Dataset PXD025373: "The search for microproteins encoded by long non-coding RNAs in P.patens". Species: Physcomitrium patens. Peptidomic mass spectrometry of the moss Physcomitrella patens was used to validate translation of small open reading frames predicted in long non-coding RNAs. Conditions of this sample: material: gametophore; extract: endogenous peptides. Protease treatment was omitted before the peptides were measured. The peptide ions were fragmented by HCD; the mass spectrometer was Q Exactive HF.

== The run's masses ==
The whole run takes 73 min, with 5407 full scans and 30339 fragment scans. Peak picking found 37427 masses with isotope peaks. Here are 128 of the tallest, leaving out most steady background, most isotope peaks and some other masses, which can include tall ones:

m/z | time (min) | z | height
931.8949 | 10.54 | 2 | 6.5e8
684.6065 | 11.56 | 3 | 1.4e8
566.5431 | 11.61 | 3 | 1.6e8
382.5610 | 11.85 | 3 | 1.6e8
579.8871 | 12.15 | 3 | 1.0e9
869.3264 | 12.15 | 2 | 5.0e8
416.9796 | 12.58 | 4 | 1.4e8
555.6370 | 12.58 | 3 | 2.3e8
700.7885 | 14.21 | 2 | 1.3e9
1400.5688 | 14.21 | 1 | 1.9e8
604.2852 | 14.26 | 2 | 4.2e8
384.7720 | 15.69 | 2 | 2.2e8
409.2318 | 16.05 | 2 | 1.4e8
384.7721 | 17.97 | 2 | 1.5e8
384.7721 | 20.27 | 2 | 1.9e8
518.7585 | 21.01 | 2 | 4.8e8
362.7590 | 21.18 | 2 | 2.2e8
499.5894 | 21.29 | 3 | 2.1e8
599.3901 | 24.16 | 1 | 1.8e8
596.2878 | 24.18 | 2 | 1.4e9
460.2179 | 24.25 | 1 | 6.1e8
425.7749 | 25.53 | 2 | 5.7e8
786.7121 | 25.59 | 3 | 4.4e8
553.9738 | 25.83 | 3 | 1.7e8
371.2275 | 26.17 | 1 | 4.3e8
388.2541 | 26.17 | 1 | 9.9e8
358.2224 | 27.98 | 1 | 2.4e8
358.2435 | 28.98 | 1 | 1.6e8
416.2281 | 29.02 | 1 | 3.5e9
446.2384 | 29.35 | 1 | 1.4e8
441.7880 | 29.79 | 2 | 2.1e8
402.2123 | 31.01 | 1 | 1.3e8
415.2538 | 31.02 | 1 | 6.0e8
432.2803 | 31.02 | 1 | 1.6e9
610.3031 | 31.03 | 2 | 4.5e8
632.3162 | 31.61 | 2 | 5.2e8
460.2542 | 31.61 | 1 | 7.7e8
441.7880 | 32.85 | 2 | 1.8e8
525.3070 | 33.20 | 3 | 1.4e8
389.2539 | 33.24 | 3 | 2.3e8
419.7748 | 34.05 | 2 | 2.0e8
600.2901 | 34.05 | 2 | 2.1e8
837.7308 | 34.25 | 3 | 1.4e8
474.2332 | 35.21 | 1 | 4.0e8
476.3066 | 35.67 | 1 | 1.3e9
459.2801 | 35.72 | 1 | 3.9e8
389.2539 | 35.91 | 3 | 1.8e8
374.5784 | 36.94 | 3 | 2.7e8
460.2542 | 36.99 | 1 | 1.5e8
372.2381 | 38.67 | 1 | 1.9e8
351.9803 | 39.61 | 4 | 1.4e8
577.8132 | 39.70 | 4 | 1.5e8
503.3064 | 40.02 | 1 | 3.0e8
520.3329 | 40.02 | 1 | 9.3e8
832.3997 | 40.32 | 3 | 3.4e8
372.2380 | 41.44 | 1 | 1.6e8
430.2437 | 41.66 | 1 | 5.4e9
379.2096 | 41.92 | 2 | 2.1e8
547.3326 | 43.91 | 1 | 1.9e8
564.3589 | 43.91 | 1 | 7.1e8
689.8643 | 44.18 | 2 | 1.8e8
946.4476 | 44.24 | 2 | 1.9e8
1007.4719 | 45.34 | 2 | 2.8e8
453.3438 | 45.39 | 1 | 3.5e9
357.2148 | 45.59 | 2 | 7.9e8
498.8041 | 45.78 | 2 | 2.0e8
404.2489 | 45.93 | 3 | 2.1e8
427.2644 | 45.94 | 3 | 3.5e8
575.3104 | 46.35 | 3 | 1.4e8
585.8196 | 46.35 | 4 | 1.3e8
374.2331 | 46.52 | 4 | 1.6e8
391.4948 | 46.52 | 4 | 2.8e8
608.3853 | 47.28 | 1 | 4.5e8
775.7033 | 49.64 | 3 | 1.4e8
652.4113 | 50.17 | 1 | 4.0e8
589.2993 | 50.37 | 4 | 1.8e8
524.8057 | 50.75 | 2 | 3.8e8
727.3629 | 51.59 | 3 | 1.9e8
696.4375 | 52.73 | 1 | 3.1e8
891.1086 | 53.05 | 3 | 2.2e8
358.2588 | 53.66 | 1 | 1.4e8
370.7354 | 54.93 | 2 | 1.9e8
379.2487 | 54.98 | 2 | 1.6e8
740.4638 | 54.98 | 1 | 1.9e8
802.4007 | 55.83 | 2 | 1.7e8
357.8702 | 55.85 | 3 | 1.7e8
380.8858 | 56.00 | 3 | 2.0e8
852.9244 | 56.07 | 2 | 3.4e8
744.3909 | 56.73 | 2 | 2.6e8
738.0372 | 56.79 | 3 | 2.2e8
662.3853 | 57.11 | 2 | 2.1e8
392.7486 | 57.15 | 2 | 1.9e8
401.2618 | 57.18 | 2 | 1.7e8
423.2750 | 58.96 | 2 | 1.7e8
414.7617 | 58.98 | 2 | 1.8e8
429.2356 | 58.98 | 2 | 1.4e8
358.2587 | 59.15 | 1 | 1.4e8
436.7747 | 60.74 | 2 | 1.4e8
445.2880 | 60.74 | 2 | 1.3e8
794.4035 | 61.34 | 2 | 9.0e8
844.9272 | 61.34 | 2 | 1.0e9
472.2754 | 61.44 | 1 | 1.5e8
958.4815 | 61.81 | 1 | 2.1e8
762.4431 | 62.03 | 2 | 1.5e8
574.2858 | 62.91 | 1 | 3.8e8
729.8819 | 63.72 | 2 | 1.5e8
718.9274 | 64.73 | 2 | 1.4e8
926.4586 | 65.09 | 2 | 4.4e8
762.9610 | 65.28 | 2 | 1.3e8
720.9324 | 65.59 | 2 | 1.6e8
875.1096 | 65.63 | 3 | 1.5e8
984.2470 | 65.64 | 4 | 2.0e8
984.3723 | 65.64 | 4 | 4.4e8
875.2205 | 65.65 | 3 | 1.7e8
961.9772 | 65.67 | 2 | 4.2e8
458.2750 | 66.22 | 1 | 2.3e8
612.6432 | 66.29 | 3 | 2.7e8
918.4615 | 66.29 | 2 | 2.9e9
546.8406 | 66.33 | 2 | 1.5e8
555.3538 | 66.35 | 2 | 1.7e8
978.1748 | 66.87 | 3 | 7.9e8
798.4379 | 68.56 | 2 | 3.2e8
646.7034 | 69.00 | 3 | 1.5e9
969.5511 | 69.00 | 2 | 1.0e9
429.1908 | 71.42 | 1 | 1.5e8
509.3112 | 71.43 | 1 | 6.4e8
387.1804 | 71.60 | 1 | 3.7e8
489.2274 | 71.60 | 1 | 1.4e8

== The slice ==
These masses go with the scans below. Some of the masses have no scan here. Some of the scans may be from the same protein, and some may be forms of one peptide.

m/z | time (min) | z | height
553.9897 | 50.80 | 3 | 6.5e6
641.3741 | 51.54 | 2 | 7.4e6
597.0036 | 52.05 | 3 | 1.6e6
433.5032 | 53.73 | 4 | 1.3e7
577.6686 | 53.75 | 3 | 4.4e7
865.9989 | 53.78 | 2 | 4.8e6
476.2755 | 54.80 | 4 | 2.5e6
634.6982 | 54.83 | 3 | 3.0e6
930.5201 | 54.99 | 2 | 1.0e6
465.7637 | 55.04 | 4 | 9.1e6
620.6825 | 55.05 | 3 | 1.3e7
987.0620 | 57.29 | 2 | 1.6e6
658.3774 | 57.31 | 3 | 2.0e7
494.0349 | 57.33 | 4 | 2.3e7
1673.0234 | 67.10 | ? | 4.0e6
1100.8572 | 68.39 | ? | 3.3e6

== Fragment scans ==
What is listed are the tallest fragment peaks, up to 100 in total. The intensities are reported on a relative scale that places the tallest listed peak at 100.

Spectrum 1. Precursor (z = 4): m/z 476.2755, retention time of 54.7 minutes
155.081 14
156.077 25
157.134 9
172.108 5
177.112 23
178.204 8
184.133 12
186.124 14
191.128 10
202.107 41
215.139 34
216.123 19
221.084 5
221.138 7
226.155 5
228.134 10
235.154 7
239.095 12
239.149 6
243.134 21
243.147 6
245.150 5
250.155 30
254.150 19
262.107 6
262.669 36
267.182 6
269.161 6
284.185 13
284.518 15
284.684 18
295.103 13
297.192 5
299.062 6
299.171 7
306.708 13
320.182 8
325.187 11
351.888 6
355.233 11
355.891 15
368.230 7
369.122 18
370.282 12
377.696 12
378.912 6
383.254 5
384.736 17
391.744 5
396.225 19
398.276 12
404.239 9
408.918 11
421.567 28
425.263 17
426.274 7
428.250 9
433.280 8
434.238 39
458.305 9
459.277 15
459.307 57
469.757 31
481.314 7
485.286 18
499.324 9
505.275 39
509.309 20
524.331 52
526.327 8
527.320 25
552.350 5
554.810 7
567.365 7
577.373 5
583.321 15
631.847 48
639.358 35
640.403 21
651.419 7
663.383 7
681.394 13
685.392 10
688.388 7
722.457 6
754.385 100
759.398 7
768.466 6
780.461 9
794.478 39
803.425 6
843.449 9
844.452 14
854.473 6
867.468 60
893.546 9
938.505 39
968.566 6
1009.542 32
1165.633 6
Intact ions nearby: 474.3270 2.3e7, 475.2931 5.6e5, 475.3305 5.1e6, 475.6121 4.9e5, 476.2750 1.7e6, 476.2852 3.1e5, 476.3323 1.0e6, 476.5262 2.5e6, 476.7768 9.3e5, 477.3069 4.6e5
Matches:
* LEGKVLPGVAALDDVRIH | secure, 99%
Interpreted peaks: int PG 155.081, y_1 156.077, int GK 186.124, a_2 215.139, int GVA 228.134, b_2 243.134, int PGV 254.150, y_4 2+ 262.669, y_2 269.161, int GVAA 299.171, y_5 2+ 320.182, int PGVA 325.187, int VAAL 355.233, y_6 2+ 377.696, int PGVAA 396.225, int GKVL 398.276, y_12 3+ 421.567, y_3 425.263, b_4 428.250, y_7 2+ 434.238, y_8 2+ 469.757, a_5 499.324, y_9 2+ 505.275, b_5-H2O 509.309, y_4 524.331, b_5 527.320, y_10 2+ 554.810, y_11 2+ 583.321, y_12 2+ 631.847, y_5 639.358, b_6 640.403, y_13 2+ 688.388, y_6 754.385, b_8 794.478, y_7 867.468, b_9 893.546, y_8 938.505, y_9 1009.542, y_11 1165.633

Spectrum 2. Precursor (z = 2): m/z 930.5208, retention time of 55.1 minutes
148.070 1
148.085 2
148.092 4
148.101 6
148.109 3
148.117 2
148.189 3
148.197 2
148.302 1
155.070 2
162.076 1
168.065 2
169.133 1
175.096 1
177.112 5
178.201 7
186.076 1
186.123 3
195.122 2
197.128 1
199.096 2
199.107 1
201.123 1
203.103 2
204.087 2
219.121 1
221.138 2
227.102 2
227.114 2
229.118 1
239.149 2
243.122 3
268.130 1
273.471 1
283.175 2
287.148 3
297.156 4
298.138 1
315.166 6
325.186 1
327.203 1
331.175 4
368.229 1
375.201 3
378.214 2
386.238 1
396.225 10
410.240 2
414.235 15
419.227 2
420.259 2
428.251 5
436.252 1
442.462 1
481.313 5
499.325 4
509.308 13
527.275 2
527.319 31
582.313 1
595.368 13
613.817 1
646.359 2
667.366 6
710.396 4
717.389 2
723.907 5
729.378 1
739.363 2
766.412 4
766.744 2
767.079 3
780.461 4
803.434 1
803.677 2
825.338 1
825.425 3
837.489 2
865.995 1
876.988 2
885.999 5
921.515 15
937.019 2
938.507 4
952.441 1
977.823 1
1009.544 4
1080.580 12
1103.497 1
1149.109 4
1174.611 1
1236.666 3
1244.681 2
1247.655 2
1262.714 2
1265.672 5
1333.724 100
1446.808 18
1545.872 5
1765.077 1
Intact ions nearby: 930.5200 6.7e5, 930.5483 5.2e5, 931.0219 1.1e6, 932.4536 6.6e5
Matches:
* EGKVLPGVAALDDVRIHA | secure, 99%
Interpreted peaks: int GK 186.123, int LD-CO 201.123, y_2 227.114, int LD 229.118, b_3-H2O 297.156, b_3-NH3 298.138, b_3 315.166, int PGVA 325.186, a_4 386.238, b_4-H2O 396.225, b_4 414.235, a_5 499.325, b_5-H2O 509.308, b_5 527.319, y_5 595.368, y_13 2+ 667.366, y_6 710.396, y_14 2+ 723.907, b_8 780.461, y_7 825.425, y_16 2+ 837.489, y_17 2+ 865.995, b_17-H2O 2+ 876.988, b_17 2+ 885.999, parent-H2O 2+ 921.515, y_8 938.507, y_9 1009.544, y_10 1080.580, y_12 1236.666, b_13-H2O 1247.655, b_13 1265.672, y_13 1333.724, y_14 1446.808, y_15 1545.872

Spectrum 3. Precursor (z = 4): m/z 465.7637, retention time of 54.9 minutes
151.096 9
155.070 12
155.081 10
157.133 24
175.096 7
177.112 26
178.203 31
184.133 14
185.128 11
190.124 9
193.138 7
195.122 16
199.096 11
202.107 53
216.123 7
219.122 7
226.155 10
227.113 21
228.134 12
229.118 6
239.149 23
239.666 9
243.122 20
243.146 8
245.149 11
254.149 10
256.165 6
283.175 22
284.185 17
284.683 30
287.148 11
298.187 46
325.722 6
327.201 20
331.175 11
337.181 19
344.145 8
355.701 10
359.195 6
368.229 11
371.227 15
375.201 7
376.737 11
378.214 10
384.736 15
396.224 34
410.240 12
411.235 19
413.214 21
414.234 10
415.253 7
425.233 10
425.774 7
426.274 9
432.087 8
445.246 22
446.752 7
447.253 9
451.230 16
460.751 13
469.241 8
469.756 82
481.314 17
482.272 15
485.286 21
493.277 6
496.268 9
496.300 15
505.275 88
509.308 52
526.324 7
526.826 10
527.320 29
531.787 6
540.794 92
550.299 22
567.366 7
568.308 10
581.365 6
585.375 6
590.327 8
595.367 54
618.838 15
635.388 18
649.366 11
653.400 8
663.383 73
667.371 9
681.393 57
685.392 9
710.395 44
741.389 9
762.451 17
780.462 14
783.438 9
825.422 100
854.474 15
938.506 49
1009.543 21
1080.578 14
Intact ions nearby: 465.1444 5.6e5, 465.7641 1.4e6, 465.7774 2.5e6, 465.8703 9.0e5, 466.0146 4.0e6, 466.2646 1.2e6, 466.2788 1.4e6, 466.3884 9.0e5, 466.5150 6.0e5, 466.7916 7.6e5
The same neutral mass as scan 2, in a different charge state and at about the same time. The peaks in common include scan 2's y_2, y_5, y_6, y_7, y_8, y_9, y_10 and y_13 2+.
Matches:
* EGKVLPGVAALDDVRIHA | secure, 99%
Interpreted peaks: int PG 155.081, int AL-CO 157.133, int AL 185.128, y_2 227.113, int GVA 228.134, int LD 229.118, int PGV 254.149, int AAL 256.165, y_5 2+ 298.187, int LDD 344.145, y_6 2+ 355.701, b_4-H2O 396.224, y_7 2+ 413.214, b_4 414.234, y_13 3+ 445.246, y_8-H2O 2+ 460.751, y_8 2+ 469.756, y_9-H2O 2+ 496.268, y_4 496.300, y_9 2+ 505.275, b_5-H2O 509.308, b_5 527.320, y_10-H2O 2+ 531.787, y_10 2+ 540.794, y_11 2+ 590.327, y_5 595.367, y_12 2+ 618.838, a_7 653.400, b_7-H2O 663.383, y_13 2+ 667.371, b_7 681.393, y_6 710.395, b_8-H2O 762.451, b_8 780.462, y_7 825.422, y_8 938.506, y_9 1009.543, y_10 1080.578

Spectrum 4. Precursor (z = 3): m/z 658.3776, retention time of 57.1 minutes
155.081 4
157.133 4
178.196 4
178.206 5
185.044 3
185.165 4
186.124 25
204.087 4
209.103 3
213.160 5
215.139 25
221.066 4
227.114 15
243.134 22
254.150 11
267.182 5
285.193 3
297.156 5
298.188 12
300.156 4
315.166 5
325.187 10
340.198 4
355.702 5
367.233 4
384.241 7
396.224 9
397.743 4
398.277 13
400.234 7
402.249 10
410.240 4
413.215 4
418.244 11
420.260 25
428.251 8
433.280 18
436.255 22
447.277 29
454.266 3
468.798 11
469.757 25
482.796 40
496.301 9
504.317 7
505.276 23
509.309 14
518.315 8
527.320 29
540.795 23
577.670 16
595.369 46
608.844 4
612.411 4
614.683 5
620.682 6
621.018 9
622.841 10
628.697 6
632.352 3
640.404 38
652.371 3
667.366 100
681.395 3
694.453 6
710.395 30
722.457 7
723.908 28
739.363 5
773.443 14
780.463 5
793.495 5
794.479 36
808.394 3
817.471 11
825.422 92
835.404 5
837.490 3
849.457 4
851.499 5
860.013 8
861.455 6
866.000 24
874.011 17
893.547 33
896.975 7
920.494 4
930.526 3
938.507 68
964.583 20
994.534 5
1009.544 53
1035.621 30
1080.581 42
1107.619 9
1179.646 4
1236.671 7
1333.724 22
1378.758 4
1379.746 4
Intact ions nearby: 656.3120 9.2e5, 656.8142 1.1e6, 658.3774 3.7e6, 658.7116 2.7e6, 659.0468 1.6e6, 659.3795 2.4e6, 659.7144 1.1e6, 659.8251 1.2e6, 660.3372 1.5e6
Against scan 1, this peptide measures about 71.04 Da heavier. Recurring here: scan 1's b_2, b_4, b_5, b_6, b_8 and b_9. Moved by the same mass, divided by the ion's charge: scan 1's y_1 to 227.114 (y_2 here), y_2 to 340.198 (y_3 here), y_3 to 496.301 (y_4 here), y_4 to 595.369 (y_5 here), y_4 2+ to 298.188 (y_5 2+ here).
Matches:
* LEGKVLPGVAALDDVRIHA | secure, 99%
Interpreted peaks: int PG 155.081, int VL-CO 185.165, int GK 186.124, y_2-H2O 209.103, int VL 213.160, a_2 215.139, y_2 227.114, b_2 243.134, int PGV 254.150, int GKV 285.193, int EGK-H2O 297.156, y_5 2+ 298.188, b_3 300.156, int EGK 315.166, int PGVA 325.187, y_3 340.198, y_6 2+ 355.702, int VLPG 367.233, int PGVAA 396.224, b_8 2+ 397.743, int GKVL 398.277, b_4-H2O 410.240, y_7 2+ 413.215, b_4 428.251, b_9 2+ 447.277, y_8 2+ 469.757, b_10 2+ 482.796, y_4 496.301, y_9 2+ 505.276, b_5-H2O 509.309, b_11 2+ 518.315, b_5 527.320, y_10 2+ 540.795, y_17 3+ 577.670, y_5 595.369, a_6 612.411, y_18 3+ 620.682, y_18 3+ isotope 621.018, b_6 640.404, parent-H2O 3+ 652.371, y_13 2+ 667.366, y_6 710.395, y_14 2+ 723.908, y_15 2+ 773.443, b_8 794.479, y_7-NH3 808.394, b_16 2+ 817.471, y_7 825.422, y_16 2+ 837.490, y_17 2+ 866.000, b_17 2+ 874.011, b_9 893.547, y_8-H2O 920.494, y_18 2+ 930.526, y_8 938.507, b_10 964.583, y_9 1009.544, b_11 1035.621, y_10 1080.581, y_11 1179.646, y_12 1236.671, y_13 1333.724, b_14 1378.758

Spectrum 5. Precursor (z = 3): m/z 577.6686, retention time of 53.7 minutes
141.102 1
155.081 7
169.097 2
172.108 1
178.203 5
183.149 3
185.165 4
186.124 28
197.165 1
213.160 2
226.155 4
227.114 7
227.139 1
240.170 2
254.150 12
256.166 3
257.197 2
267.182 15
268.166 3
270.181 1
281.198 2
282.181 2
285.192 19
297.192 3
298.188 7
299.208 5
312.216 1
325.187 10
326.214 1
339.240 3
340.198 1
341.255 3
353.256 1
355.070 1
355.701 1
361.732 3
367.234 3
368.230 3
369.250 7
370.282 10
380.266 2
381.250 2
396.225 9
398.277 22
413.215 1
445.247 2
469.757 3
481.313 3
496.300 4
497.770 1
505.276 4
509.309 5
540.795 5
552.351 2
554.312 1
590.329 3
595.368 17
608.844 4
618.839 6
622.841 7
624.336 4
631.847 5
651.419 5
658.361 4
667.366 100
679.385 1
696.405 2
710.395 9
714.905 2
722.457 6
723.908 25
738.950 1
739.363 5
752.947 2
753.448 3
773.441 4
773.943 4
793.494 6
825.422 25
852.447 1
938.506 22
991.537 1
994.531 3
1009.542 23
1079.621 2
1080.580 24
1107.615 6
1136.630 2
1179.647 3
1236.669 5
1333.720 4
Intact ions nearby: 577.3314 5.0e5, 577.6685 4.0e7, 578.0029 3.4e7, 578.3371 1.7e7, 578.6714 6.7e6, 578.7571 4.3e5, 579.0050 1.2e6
Against scan 3, this peptide measures about 129.04 Da lighter. Shared peaks include scan 3's y_8 2+, y_9, y_9 2+, y_10, y_10 2+, y_11 2+, y_12 2+ and y_13 2+. Shifted by that mass: that scan's b_4 to 285.192 (b_3 here), b_5 to 398.277 (b_4 here), b_7 to 552.351 (b_6 here), b_8 to 651.419 (b_7 here).
Matches:
* GKVLPGVAALDDVRIHA | secure, 99%
Interpreted peaks: int PG 155.081, b_2-NH3 169.097, int VL-CO 185.165, b_2 186.124, int VL 213.160, y_2 227.114, int PGV 254.150, int AAL 256.166, a_3 257.197, b_3-H2O 267.182, b_3-NH3 268.166, b_3 285.192, y_5 2+ 298.188, int PGVA 325.187, b_7 2+ 326.214, y_3 340.198, int KVL 341.255, y_6 2+ 355.701, b_8 2+ 361.732, int VLPG 367.234, a_4 370.282, b_4-H2O 380.266, b_4-NH3 381.250, int PGVAA 396.225, b_4 398.277, y_7 2+ 413.215, y_8 2+ 469.757, y_4 496.300, y_9 2+ 505.276, int PGVAAL 509.309, y_10 2+ 540.795, b_6 552.351, y_11 2+ 590.329, y_5 595.368, y_12 2+ 618.839, b_7 651.419, y_13-H2O 2+ 658.361, y_13 2+ 667.366, b_14 2+ 696.405, y_6 710.395, y_14-H2O 2+ 714.905, b_8 722.457, y_14 2+ 723.908, b_15 2+ 752.947, b_15 2+ isotope 753.448, y_15 2+ 773.441, y_15 2+ isotope 773.943, b_9 793.494, y_7 825.422, y_8 938.506, y_9-H2O 991.537, y_9 1009.542, y_10 1080.580, b_12 1136.630, y_11 1179.647, y_12 1236.669, y_13 1333.720

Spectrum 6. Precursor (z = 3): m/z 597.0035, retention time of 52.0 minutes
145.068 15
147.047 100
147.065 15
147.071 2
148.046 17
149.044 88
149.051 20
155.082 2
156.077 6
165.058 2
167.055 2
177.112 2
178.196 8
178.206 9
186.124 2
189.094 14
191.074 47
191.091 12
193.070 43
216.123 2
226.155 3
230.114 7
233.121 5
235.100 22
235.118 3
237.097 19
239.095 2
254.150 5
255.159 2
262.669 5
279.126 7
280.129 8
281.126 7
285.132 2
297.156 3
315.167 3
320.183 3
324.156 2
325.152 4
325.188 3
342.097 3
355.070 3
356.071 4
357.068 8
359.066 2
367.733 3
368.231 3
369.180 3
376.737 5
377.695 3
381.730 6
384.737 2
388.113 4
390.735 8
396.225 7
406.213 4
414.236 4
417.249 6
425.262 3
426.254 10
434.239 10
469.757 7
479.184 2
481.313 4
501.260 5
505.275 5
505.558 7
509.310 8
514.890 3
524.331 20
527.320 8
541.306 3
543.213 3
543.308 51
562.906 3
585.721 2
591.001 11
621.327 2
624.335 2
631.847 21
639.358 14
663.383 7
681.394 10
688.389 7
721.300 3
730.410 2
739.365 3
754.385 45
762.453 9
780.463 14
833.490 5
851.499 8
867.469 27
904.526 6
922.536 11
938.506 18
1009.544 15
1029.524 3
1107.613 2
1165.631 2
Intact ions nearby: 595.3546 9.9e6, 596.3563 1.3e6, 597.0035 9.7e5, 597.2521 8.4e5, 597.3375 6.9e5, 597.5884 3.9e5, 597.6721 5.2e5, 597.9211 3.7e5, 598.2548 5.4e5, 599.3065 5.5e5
Relative to scan 3, this peptide measures about 71.04 Da lighter. Recurring here: scan 3's b_4, b_5, b_7 and b_8. Moved by the same mass, divided by the ion's charge: scan 3's y_2 to 156.077 (y_1 here), y_4 to 425.262 (y_3 here), y_5 to 524.331 (y_4 here), y_5 2+ to 262.669 (y_4 2+ here), y_6 to 639.358 (y_5 here).
Matches:
* EGKVLPGVAALDDVRIH | secure, 99%
Interpreted peaks: y_1 156.077, int PGV 254.150, b_5-H2O 2+ 255.159, y_4 2+ 262.669, b_3-H2O 297.156, b_3 315.167, y_5 2+ 320.183, int PGVA 325.188, y_6-NH3 2+ 369.180, y_6 2+ 377.695, b_8-H2O 2+ 381.730, b_8 2+ 390.735, b_4-H2O 396.225, b_4 414.236, b_9-H2O 2+ 417.249, y_3 425.262, b_9 2+ 426.254, y_7 2+ 434.239, y_8 2+ 469.757, y_9 2+ 505.275, b_5-H2O 509.310, y_4 524.331, b_5 527.320, parent-H2O 3+ 591.001, b_13-H2O 2+ 624.335, y_12 2+ 631.847, y_5 639.358, b_7-H2O 663.383, b_7 681.394, y_13 2+ 688.389, y_6 754.385, b_8-H2O 762.453, b_8 780.463, b_9-H2O 833.490, b_9 851.499, y_7 867.469, b_10-H2O 904.526, b_10 922.536, y_8 938.506, y_9 1009.544, y_11 1165.631

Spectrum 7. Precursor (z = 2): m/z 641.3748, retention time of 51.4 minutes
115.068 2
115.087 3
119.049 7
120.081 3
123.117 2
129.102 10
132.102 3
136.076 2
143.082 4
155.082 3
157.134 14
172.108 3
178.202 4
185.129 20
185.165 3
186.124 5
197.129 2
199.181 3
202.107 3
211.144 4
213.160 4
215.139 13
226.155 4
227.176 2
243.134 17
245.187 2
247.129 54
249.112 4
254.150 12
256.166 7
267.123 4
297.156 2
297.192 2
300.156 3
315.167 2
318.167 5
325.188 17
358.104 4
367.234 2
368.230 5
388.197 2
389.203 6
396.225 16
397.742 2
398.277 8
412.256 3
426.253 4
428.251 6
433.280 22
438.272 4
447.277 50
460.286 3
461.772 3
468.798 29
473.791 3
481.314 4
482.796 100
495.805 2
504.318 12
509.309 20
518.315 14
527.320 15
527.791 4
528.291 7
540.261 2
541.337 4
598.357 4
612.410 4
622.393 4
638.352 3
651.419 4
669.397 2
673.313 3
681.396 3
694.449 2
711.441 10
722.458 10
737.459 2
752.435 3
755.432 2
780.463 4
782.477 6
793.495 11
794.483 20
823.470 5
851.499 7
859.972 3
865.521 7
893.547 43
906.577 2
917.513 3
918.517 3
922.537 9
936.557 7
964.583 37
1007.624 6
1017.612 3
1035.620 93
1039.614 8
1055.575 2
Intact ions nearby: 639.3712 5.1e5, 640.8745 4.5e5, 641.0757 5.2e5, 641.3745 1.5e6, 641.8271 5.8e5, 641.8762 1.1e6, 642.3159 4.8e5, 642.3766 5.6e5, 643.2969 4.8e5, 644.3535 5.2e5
Relative to scan 1, the neutral mass is about 620.34 Da lighter. Shared peaks include scan 1's b_2, b_4, b_5, b_8 and b_9. Shifted by that mass: scan 1's y_7 to 247.129 (y_2 here), y_8 to 318.167 (y_3 here), y_9 to 389.203 (y_4 here).
Matches:
* LEGKVLPGVAALD | secure, 99%
Interpreted peaks: int AA-CO 115.087, int AA 143.082, int PG 155.082, int AL-CO 157.134, int AL 185.129, int VL-CO 185.165, int GK 186.124, int LP 211.144, int VL 213.160, a_2 215.139, b_2 243.134, y_2 247.129, int PGV 254.150, int AAL 256.166, int EGK-H2O 297.156, b_3 300.156, int EGK 315.167, y_3 318.167, int PGVA 325.188, int VLPG 367.234, y_4 389.203, int PGVAA 396.225, b_8 2+ 397.742, int GKVL 398.277, b_4 428.251, b_9-H2O 2+ 438.272, b_9 2+ 447.277, b_10-H2O 2+ 473.791, b_10 2+ 482.796, b_5-H2O 509.309, b_11 2+ 518.315, b_5 527.320, b_6-H2O 622.393, b_7 737.459, y_8 755.432, b_8 794.483, b_9 893.547, b_10 964.583, a_11 1007.624, b_11-H2O 1017.612, b_11 1035.620, y_11 1039.614

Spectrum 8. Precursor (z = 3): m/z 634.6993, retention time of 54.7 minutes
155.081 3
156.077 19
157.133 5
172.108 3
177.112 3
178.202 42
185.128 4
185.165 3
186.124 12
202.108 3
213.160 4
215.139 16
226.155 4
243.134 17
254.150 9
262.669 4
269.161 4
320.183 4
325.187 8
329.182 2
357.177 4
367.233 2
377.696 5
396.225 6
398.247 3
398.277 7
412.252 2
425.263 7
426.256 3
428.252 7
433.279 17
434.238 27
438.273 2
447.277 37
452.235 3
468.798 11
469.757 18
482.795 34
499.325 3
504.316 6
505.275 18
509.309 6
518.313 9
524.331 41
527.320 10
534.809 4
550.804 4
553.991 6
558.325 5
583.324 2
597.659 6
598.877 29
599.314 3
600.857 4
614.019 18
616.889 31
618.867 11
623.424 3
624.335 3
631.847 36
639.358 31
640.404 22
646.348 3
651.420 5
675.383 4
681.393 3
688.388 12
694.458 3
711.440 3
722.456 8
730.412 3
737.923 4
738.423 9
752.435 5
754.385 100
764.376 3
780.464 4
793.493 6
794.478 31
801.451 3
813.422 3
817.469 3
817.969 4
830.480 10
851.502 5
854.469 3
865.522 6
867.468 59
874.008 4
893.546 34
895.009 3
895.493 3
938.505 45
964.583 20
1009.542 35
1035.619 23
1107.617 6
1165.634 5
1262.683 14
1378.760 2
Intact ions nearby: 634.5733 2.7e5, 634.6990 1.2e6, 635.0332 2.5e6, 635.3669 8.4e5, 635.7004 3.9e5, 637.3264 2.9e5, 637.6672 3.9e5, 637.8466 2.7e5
Same neutral mass as scan 1, in a different charge state and at about the same time. Recurring here: that scan's y_8, y_8 2+, y_9, y_9 2+, y_11, y_11 2+, y_12 2+ and y_13 2+.
Matches:
* LEGKVLPGVAALDDVRIH | secure, 99%
Interpreted peaks: int PG 155.081, y_1 156.077, int AL-CO 157.133, int AL 185.128, int VL-CO 185.165, int GK 186.124, int VL 213.160, a_2 215.139, b_2 243.134, int PGV 254.150, y_4 2+ 262.669, y_2 269.161, y_5 2+ 320.183, int PGVA 325.187, int VLPG 367.233, y_6 2+ 377.696, int PGVAA 396.225, int GKVL 398.277, y_3 425.263, b_4 428.252, y_7 2+ 434.238, b_9-H2O 2+ 438.273, b_9 2+ 447.277, y_8 2+ 469.757, b_10 2+ 482.795, a_5 499.325, y_9 2+ 505.275, b_5-H2O 509.309, b_11 2+ 518.313, y_4 524.331, b_5 527.320, y_16 3+ 553.991, y_11 2+ 583.324, y_12 2+ 631.847, y_5 639.358, b_6 640.404, y_13 2+ 688.388, b_15-H2O 2+ 730.412, y_14 2+ 737.923, y_6 754.385, b_8 794.478, b_16 2+ 817.469, b_16 2+ isotope 817.969, y_16 2+ 830.480, y_7 867.468, b_17 2+ 874.008, b_9 893.546, y_17 2+ 895.009, y_8 938.505, b_10 964.583, y_9 1009.542, b_11 1035.619, y_11 1165.634, y_12 1262.683, b_14 1378.760

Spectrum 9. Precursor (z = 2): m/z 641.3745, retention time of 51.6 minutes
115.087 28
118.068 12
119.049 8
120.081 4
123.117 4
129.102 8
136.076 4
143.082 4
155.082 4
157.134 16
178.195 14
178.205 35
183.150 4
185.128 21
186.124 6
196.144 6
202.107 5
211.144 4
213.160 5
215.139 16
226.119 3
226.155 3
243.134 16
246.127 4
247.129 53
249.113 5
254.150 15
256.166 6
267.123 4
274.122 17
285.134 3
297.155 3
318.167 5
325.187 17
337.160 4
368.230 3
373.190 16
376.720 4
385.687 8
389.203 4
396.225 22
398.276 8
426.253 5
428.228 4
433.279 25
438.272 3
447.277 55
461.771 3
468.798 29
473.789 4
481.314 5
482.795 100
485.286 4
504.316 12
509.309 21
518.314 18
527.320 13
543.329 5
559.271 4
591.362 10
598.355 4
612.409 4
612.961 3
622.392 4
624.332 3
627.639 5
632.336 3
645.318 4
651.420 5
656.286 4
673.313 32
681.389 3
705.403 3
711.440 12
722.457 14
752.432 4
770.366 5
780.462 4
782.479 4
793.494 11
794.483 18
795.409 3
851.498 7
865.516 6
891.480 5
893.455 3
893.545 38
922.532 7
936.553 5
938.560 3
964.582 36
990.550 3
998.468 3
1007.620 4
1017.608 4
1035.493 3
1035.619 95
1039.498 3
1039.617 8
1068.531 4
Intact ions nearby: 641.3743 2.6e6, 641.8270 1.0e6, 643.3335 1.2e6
Same precursor as scan 7 and at about the same time. The peaks in common include that scan's b_10, b_10 2+, b_11, b_11 2+, y_2, y_3, y_4 and y_11.
Matches:
* LEGKVLPGVAALD | secure, 99%
Interpreted peaks: int AA-CO 115.087, int AA 143.082, int PG 155.082, int AL-CO 157.134, int LP-CO 183.150, int AL 185.128, int GK 186.124, int LP 211.144, int VL 213.160, a_2 215.139, b_2 243.134, y_2 247.129, int PGV 254.150, int AAL 256.166, y_3 318.167, int PGVA 325.187, y_4 389.203, int PGVAA 396.225, int GKVL 398.276, b_9-H2O 2+ 438.272, b_9 2+ 447.277, b_10-H2O 2+ 473.789, b_10 2+ 482.795, b_5-H2O 509.309, b_11 2+ 518.314, b_5 527.320, b_6-H2O 622.392, y_7-H2O 624.332, b_8 794.483, b_9 893.545, b_10 964.582, a_11 1007.620, b_11-H2O 1017.608, b_11 1035.619, y_11 1039.617

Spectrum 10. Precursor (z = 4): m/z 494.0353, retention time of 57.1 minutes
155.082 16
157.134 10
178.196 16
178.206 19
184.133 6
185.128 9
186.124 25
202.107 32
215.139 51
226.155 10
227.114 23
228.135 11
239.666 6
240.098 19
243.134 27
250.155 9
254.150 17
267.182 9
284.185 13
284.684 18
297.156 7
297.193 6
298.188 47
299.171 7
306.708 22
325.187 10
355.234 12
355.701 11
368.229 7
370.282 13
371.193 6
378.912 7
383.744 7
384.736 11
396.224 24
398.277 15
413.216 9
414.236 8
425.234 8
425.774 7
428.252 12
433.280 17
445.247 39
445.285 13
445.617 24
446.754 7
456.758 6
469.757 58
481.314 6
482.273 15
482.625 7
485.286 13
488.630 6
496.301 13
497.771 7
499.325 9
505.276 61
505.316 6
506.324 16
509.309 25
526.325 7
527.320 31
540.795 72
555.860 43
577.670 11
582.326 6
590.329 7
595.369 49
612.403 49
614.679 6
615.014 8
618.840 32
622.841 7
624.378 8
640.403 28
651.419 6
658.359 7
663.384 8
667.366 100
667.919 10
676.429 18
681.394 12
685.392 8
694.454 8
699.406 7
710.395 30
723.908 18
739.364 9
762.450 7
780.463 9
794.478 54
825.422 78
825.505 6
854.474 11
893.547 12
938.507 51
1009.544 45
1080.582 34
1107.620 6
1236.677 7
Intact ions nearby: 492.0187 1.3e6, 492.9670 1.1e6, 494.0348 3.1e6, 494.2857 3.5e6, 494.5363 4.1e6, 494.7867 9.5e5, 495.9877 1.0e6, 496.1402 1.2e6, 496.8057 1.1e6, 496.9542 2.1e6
Same neutral mass as scan 4, in a different charge state and at about the same time. Recurring here: that scan's y_9, y_9 2+, y_10, y_10 2+, y_12, y_13 2+, y_14 2+ and y_17 3+.
Matches:
* LEGKVLPGVAALDDVRIHA | secure, 99%
Interpreted peaks: int PG 155.082, int AL-CO 157.134, int AL 185.128, int GK 186.124, a_2 215.139, y_2 227.114, int GVA 228.135, b_2 243.134, int PGV 254.150, y_5 2+ 298.188, int GVAA 299.171, int PGVA 325.187, int VAAL 355.234, y_6 2+ 355.701, int AALD 371.193, int PGVAA 396.224, int GKVL 398.277, y_7 2+ 413.216, int EGKV 414.236, b_4 428.252, y_13 3+ 445.247, y_8 2+ 469.757, y_4 496.301, a_5 499.325, y_9 2+ 505.276, int VRIH 506.324, b_5-H2O 509.309, b_5 527.320, y_10 2+ 540.795, y_17 3+ 577.670, y_11 2+ 590.329, y_5 595.369, y_12 2+ 618.840, b_6 640.403, y_13-H2O 2+ 658.359, y_13 2+ 667.366, y_6 710.395, y_14 2+ 723.908, b_8 794.478, y_7 825.422, b_9 893.547, y_8 938.507, y_9 1009.544, y_10 1080.582, y_12 1236.677

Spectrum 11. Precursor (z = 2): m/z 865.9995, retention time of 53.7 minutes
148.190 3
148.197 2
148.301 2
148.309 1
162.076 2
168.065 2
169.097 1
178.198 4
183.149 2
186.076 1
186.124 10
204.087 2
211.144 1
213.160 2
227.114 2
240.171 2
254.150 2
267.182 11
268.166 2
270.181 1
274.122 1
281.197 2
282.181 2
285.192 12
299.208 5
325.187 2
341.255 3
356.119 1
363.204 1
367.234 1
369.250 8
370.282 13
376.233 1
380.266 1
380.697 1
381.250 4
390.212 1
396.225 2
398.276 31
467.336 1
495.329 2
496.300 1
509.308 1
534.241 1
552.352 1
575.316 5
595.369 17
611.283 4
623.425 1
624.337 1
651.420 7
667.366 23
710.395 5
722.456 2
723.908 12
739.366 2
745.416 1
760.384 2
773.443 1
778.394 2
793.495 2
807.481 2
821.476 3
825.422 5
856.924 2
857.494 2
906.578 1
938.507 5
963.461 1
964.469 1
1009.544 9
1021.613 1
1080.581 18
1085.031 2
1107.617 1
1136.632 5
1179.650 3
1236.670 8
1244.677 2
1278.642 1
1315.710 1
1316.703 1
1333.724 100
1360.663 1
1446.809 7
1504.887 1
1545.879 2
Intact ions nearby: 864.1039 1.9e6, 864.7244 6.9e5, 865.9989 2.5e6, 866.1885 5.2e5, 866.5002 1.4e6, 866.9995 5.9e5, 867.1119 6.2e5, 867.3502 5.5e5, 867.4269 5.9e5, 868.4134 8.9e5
The same neutral mass as scan 5, in a different charge state and at about the same time. Shared peaks include that scan's y_9, y_10, y_11, y_12, y_13, y_13 2+, y_14 2+ and y_15 2+.
Matches:
* GKVLPGVAALDDVRIHA | secure, 99%
Interpreted peaks: b_2-NH3 169.097, int LP-CO 183.149, b_2 186.124, int LP 211.144, int VL 213.160, y_2 227.114, int PGV 254.150, b_3-H2O 267.182, b_3-NH3 268.166, b_3 285.192, int PGVA 325.187, int KVL 341.255, int VLPG 367.234, a_4 370.282, b_4-H2O 380.266, b_4-NH3 381.250, int PGVAA 396.225, b_4 398.276, a_5 467.336, b_5 495.329, y_4 496.300, int PGVAAL 509.308, b_6 552.352, y_5 595.369, a_7 623.425, b_7 651.420, y_13 2+ 667.366, y_6 710.395, b_8 722.456, y_14 2+ 723.908, y_15 2+ 773.443, b_9 793.495, b_16 2+ 821.476, y_7 825.422, parent-NH3 2+ 857.494, b_10 906.578, y_8 938.507, y_9 1009.544, b_11 1021.613, y_10 1080.581, b_12 1136.632, y_11 1179.650, y_12 1236.670, y_13-H2O 1315.710, y_13-NH3 1316.703, y_13 1333.724, y_14 1446.809, b_15 1504.887, y_15 1545.879

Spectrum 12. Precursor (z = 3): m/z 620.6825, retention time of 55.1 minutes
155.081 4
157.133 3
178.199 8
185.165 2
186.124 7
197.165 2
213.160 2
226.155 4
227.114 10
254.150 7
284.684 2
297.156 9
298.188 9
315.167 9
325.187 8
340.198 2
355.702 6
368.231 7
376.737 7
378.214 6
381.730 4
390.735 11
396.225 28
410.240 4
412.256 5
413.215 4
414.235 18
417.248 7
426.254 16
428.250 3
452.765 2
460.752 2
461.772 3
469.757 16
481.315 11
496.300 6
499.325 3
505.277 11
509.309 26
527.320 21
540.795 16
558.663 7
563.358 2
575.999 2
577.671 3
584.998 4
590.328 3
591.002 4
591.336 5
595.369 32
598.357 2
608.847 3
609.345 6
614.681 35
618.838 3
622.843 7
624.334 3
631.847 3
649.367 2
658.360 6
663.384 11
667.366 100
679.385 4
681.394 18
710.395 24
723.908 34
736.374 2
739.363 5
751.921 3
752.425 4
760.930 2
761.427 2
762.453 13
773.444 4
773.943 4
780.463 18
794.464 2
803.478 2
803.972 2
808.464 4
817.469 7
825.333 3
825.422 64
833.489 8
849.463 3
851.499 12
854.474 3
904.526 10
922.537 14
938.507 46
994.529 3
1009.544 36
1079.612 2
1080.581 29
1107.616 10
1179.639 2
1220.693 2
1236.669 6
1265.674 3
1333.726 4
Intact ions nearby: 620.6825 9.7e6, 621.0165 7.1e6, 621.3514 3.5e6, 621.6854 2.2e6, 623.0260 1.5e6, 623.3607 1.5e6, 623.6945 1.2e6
The same neutral mass as scan 3, in a different charge state and at about the same time. Recurring here: that scan's y_8 2+, y_9, y_9 2+, y_10, y_10 2+, y_11 2+, y_12 2+ and y_13 2+.
Matches:
* EGKVLPGVAALDDVRIHA | secure, 99%
Interpreted peaks: int PG 155.081, int VL-CO 185.165, int GK 186.124, int VL 213.160, y_2 227.114, int PGV 254.150, b_3-H2O 297.156, y_5 2+ 298.188, b_3 315.167, int PGVA 325.187, y_3 340.198, y_6 2+ 355.702, b_8-H2O 2+ 381.730, b_8 2+ 390.735, b_4-H2O 396.225, y_7 2+ 413.215, b_4 414.235, b_9-H2O 2+ 417.248, b_9 2+ 426.254, b_10-H2O 2+ 452.765, y_8-H2O 2+ 460.752, b_10 2+ 461.772, y_8 2+ 469.757, y_4 496.300, a_5 499.325, y_9 2+ 505.277, b_5-H2O 509.309, b_5 527.320, y_10 2+ 540.795, y_16 3+ 558.663, y_17 3+ 577.671, y_11 2+ 590.328, y_5 595.369, parent-H2O 3+ 614.681, y_12 2+ 618.838, b_13-H2O 2+ 624.334, y_13-H2O 2+ 658.360, b_7-H2O 663.384, y_13 2+ 667.366, b_7 681.394, y_6 710.395, y_14 2+ 723.908, b_15-H2O 2+ 751.921, b_15-H2O 2+ isotope 752.425, b_15 2+ 760.930, b_15 2+ isotope 761.427, b_8-H2O 762.453, y_15 2+ 773.444, y_15 2+ isotope 773.943, b_8 780.463, b_16-H2O 2+ 808.464, b_16 2+ 817.469, y_7 825.422, b_9-H2O 833.489, b_9 851.499, b_10-H2O 904.526, b_10 922.537, y_8 938.507, y_9 1009.544, y_10 1080.581, y_11 1179.639, y_12 1236.669, b_13 1265.674, y_13 1333.726

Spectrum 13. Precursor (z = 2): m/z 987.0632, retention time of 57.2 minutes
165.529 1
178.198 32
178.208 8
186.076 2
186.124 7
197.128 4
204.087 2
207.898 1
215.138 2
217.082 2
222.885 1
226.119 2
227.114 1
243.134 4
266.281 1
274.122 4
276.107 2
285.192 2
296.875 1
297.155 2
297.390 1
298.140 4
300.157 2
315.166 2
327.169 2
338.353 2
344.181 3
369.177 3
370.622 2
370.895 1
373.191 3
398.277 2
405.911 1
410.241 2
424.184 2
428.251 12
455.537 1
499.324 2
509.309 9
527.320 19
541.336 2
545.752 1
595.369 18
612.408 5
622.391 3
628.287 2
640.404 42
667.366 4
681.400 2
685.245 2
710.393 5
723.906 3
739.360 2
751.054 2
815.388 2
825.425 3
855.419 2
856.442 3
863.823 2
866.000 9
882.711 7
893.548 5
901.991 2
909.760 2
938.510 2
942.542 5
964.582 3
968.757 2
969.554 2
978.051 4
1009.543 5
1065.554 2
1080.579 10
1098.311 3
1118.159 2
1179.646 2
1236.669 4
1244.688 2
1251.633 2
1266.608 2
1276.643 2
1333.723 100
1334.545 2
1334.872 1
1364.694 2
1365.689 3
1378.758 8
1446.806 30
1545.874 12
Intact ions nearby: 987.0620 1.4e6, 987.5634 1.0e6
The same neutral mass as scan 10, in a different charge state and at about the same time. Recurring here: scan 10's y_6, y_7, y_8, y_9, y_10, y_12, y_13 2+ and y_14 2+.
Matches:
* LEGKVLPGVAALDDVRIHA | secure, 99%
Interpreted peaks: int GK 186.124, a_2 215.138, y_2 227.114, b_2 243.134, int GKV 285.192, int EGK-H2O 297.155, b_3 300.157, int EGK 315.166, int GKVL 398.277, b_4-H2O 410.241, b_4 428.251, a_5 499.324, b_5-H2O 509.309, b_5 527.320, y_5 595.369, a_6 612.408, b_6-H2O 622.391, b_6 640.404, y_13 2+ 667.366, y_6 710.393, y_14 2+ 723.906, y_7 825.425, y_17 2+ 866.000, b_9 893.548, y_8 938.510, b_18 2+ 942.542, b_10 964.582, parent-H2O 2+ 978.051, y_9 1009.543, y_10 1080.579, y_11 1179.646, y_12 1236.669, y_13 1333.723, b_14 1378.758, y_14 1446.806, y_15 1545.874

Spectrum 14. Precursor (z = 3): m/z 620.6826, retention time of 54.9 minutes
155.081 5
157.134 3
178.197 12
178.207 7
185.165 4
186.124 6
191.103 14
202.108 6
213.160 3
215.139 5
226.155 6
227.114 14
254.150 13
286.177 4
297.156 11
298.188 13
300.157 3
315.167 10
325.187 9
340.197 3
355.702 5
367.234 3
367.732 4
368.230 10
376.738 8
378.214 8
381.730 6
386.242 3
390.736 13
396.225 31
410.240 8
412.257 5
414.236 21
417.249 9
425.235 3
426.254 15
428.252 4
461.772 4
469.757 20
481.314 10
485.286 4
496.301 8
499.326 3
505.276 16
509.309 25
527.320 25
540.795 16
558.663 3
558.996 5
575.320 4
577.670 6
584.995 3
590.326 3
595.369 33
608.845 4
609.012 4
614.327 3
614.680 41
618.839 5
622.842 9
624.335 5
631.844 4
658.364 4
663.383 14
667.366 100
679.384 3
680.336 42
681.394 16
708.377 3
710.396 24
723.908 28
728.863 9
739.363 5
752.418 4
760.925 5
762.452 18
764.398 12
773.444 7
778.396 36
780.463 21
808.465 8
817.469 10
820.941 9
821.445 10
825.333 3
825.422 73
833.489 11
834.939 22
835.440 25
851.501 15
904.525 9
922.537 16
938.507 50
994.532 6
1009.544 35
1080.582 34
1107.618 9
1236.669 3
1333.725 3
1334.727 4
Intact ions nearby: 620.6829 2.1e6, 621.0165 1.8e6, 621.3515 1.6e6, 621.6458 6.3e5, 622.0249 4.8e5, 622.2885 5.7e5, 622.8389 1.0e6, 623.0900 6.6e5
Same neutral mass as scan 3, at another charge and at about the same time. The peaks in common include that scan's y_8 2+, y_9, y_9 2+, y_10, y_10 2+, y_11 2+, y_12 2+ and y_13 2+.
Matches:
* EGKVLPGVAALDDVRIHA | secure, 99%
Interpreted peaks: int PG 155.081, int VL-CO 185.165, int GK 186.124, int VL 213.160, y_2 227.114, int PGV 254.150, b_3-H2O 297.156, y_5 2+ 298.188, int ALD 300.157, b_3 315.167, int PGVA 325.187, y_3 340.197, y_6 2+ 355.702, int VLPG 367.234, b_8-H2O 2+ 381.730, a_4 386.242, b_8 2+ 390.736, b_4-H2O 396.225, b_4 414.236, b_9-H2O 2+ 417.249, b_9 2+ 426.254, b_10 2+ 461.772, y_8 2+ 469.757, y_4 496.301, a_5 499.326, y_9 2+ 505.276, b_5-H2O 509.309, b_5 527.320, y_10 2+ 540.795, y_16 3+ 558.663, y_16 3+ isotope 558.996, y_17 3+ 577.670, y_11 2+ 590.326, y_5 595.369, parent-H2O 3+ 614.680, y_12 2+ 618.839, b_13-H2O 2+ 624.335, y_13-H2O 2+ 658.364, b_7-H2O 663.383, y_13 2+ 667.366, b_7 681.394, y_6 710.396, y_14 2+ 723.908, b_15-NH3 2+ 752.418, b_15 2+ 760.925, b_8-H2O 762.452, y_15 2+ 773.444, b_8 780.463, b_16-H2O 2+ 808.465, b_16 2+ 817.469, y_7 825.422, b_9-H2O 833.489, b_9 851.501, b_10-H2O 904.525, b_10 922.537, y_8 938.507, y_9 1009.544, y_10 1080.582, y_12 1236.669, y_13 1333.725, y_13 isotope 1334.727

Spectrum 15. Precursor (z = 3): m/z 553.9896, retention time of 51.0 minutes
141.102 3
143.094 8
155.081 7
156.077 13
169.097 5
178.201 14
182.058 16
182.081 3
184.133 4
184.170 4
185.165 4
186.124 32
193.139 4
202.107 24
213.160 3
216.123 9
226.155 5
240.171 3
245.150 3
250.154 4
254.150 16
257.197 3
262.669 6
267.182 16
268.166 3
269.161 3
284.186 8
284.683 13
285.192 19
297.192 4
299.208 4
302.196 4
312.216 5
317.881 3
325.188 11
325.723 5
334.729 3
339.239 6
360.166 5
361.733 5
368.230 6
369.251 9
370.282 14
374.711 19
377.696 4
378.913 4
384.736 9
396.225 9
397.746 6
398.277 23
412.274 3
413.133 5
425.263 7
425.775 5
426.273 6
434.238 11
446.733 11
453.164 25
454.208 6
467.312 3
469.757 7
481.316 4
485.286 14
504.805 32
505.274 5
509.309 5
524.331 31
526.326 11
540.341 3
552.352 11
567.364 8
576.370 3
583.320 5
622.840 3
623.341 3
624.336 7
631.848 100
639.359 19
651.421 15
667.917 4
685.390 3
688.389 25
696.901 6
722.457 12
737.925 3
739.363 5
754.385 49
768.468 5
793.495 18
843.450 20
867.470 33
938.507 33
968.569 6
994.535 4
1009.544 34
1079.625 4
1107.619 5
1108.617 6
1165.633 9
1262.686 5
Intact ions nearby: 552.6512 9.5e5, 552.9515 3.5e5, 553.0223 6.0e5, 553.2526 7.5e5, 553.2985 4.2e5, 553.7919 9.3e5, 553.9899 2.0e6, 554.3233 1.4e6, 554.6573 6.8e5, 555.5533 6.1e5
Relative to scan 5, this peptide measures about 71.04 Da lighter. Shared peaks include that scan's b_2, b_3, b_4, b_6, b_7, b_8, b_8 2+ and b_9. Shifted by that mass, divided by the ion's charge: that scan's y_2 to 156.077 (y_1 here), y_3 to 269.161 (y_2 here), y_4 to 425.263 (y_3 here), y_5 to 524.331 (y_4 here), y_5 2+ to 262.669 (y_4 2+ here).
Matches:
* GKVLPGVAALDDVRIH | secure, 99%
Interpreted peaks: int PG 155.081, y_1 156.077, b_2-NH3 169.097, int VL-CO 185.165, b_2 186.124, int VL 213.160, int PGV 254.150, a_3 257.197, y_4 2+ 262.669, b_3-H2O 267.182, b_3-NH3 268.166, y_2 269.161, b_3 285.192, int PGVA 325.188, b_8 2+ 361.733, a_4 370.282, y_6 2+ 377.696, int PGVAA 396.225, b_4 398.277, y_3 425.263, y_7 2+ 434.238, y_8 2+ 469.757, y_9 2+ 505.274, int PGVAAL 509.309, y_4 524.331, b_6 552.352, y_11 2+ 583.320, y_12-H2O 2+ 622.840, y_12-H2O 2+ isotope 623.341, y_12 2+ 631.848, y_5 639.359, b_7 651.421, y_13 2+ 688.389, b_8 722.457, y_14 2+ 737.925, y_6 754.385, b_9 793.495, y_7 867.470, y_8 938.507, y_9 1009.544, y_10 1108.617, y_11 1165.633, y_12 1262.686

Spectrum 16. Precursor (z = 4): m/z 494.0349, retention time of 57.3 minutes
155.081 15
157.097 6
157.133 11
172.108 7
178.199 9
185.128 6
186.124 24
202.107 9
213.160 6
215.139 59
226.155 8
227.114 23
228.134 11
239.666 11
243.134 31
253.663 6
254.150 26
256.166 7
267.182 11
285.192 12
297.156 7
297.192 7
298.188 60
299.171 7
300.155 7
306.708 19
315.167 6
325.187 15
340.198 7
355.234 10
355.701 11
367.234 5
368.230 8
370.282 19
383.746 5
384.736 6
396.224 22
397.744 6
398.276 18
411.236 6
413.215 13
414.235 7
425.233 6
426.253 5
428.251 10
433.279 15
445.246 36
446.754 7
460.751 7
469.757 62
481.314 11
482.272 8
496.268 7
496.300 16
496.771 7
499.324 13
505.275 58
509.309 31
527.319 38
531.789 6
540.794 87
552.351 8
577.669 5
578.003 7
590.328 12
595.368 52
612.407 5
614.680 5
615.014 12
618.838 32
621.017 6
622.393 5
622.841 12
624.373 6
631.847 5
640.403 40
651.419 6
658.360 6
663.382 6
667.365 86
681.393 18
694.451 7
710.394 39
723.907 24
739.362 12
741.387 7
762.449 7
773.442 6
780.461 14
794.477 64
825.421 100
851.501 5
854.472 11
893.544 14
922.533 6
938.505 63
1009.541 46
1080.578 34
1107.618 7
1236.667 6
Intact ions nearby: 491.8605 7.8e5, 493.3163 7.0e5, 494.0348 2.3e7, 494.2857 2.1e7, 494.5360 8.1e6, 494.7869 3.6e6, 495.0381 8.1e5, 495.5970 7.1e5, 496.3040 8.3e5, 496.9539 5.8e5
Same neutral mass as scan 4, in a different charge state and at about the same time. Shared peaks include that scan's y_9 2+, y_10, y_10 2+, y_12, y_13 2+, y_14 2+, y_15 2+ and y_17 3+.
Matches:
* LEGKVLPGVAALDDVRIHA | secure, 99%
Interpreted peaks: int PG 155.081, int GV 157.097, int AL-CO 157.133, int AL 185.128, int GK 186.124, int VL 213.160, a_2 215.139, y_2 227.114, int GVA 228.134, b_2 243.134, int PGV 254.150, int AAL 256.166, int GKV 285.192, int EGK-H2O 297.156, y_5 2+ 298.188, int GVAA 299.171, b_3 300.155, int EGK 315.167, int PGVA 325.187, y_3 340.198, int VAAL 355.234, y_6 2+ 355.701, int VLPG 367.234, int PGVAA 396.224, b_8 2+ 397.744, int GKVL 398.276, y_7 2+ 413.215, int EGKV 414.235, b_4 428.251, y_13 3+ 445.246, y_8-H2O 2+ 460.751, y_8 2+ 469.757, y_9-H2O 2+ 496.268, y_4 496.300, y_9-H2O 2+ isotope 496.771, a_5 499.324, y_9 2+ 505.275, b_5-H2O 509.309, b_5 527.319, y_10-H2O 2+ 531.789, y_10 2+ 540.794, y_17 3+ 577.669, y_17 3+ isotope 578.003, y_11 2+ 590.328, y_5 595.368, a_6 612.407, y_12 2+ 618.838, b_6-H2O 622.393, b_6 640.403, y_13-H2O 2+ 658.360, y_13 2+ 667.365, y_6 710.394, y_14 2+ 723.907, y_15 2+ 773.442, b_8 794.477, y_7 825.421, b_9 893.544, y_8 938.505, y_9 1009.541, y_10 1080.578, y_12 1236.667

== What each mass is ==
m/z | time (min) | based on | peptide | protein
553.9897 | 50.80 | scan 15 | GKVLPGVAALDDVRIH | Phosphoglycerate kinase (A0A7I4AIP7)
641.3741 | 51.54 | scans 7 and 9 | LEGKVLPGVAALD | Phosphoglycerate kinase (A0A7I4AIP7)
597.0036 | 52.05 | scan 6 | EGKVLPGVAALDDVRIH | Phosphoglycerate kinase (A0A7I4AIP7)
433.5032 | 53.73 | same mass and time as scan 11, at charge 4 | GKVLPGVAALDDVRIHA | Phosphoglycerate kinase (A0A7I4AIP7)
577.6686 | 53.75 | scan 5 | GKVLPGVAALDDVRIHA | Phosphoglycerate kinase (A0A7I4AIP7)
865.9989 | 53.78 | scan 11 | GKVLPGVAALDDVRIHA | Phosphoglycerate kinase (A0A7I4AIP7)
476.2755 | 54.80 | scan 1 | LEGKVLPGVAALDDVRIH | Phosphoglycerate kinase (A0A7I4AIP7)
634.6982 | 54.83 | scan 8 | LEGKVLPGVAALDDVRIH | Phosphoglycerate kinase (A0A7I4AIP7)
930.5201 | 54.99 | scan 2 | EGKVLPGVAALDDVRIHA | Phosphoglycerate kinase (A0A7I4AIP7)
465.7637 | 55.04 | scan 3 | EGKVLPGVAALDDVRIHA | Phosphoglycerate kinase (A0A7I4AIP7)
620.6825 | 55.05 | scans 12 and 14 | EGKVLPGVAALDDVRIHA | Phosphoglycerate kinase (A0A7I4AIP7)
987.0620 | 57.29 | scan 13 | LEGKVLPGVAALDDVRIHA | Phosphoglycerate kinase (A0A7I4AIP7)
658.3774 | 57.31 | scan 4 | LEGKVLPGVAALDDVRIHA | Phosphoglycerate kinase (A0A7I4AIP7)
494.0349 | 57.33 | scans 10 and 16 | LEGKVLPGVAALDDVRIHA | Phosphoglycerate kinase (A0A7I4AIP7)
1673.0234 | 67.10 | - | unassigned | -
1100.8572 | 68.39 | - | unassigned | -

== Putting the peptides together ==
- Scans 1, 2, 3, 4, 5, 6, 7, 8, 9, 10, 11, 12, 13, 14, 15 and 16: 7 peptides of Phosphoglycerate kinase (LOC112290663, A0A7I4AIP7). These scans cover residues 579-597 of its 597 residues.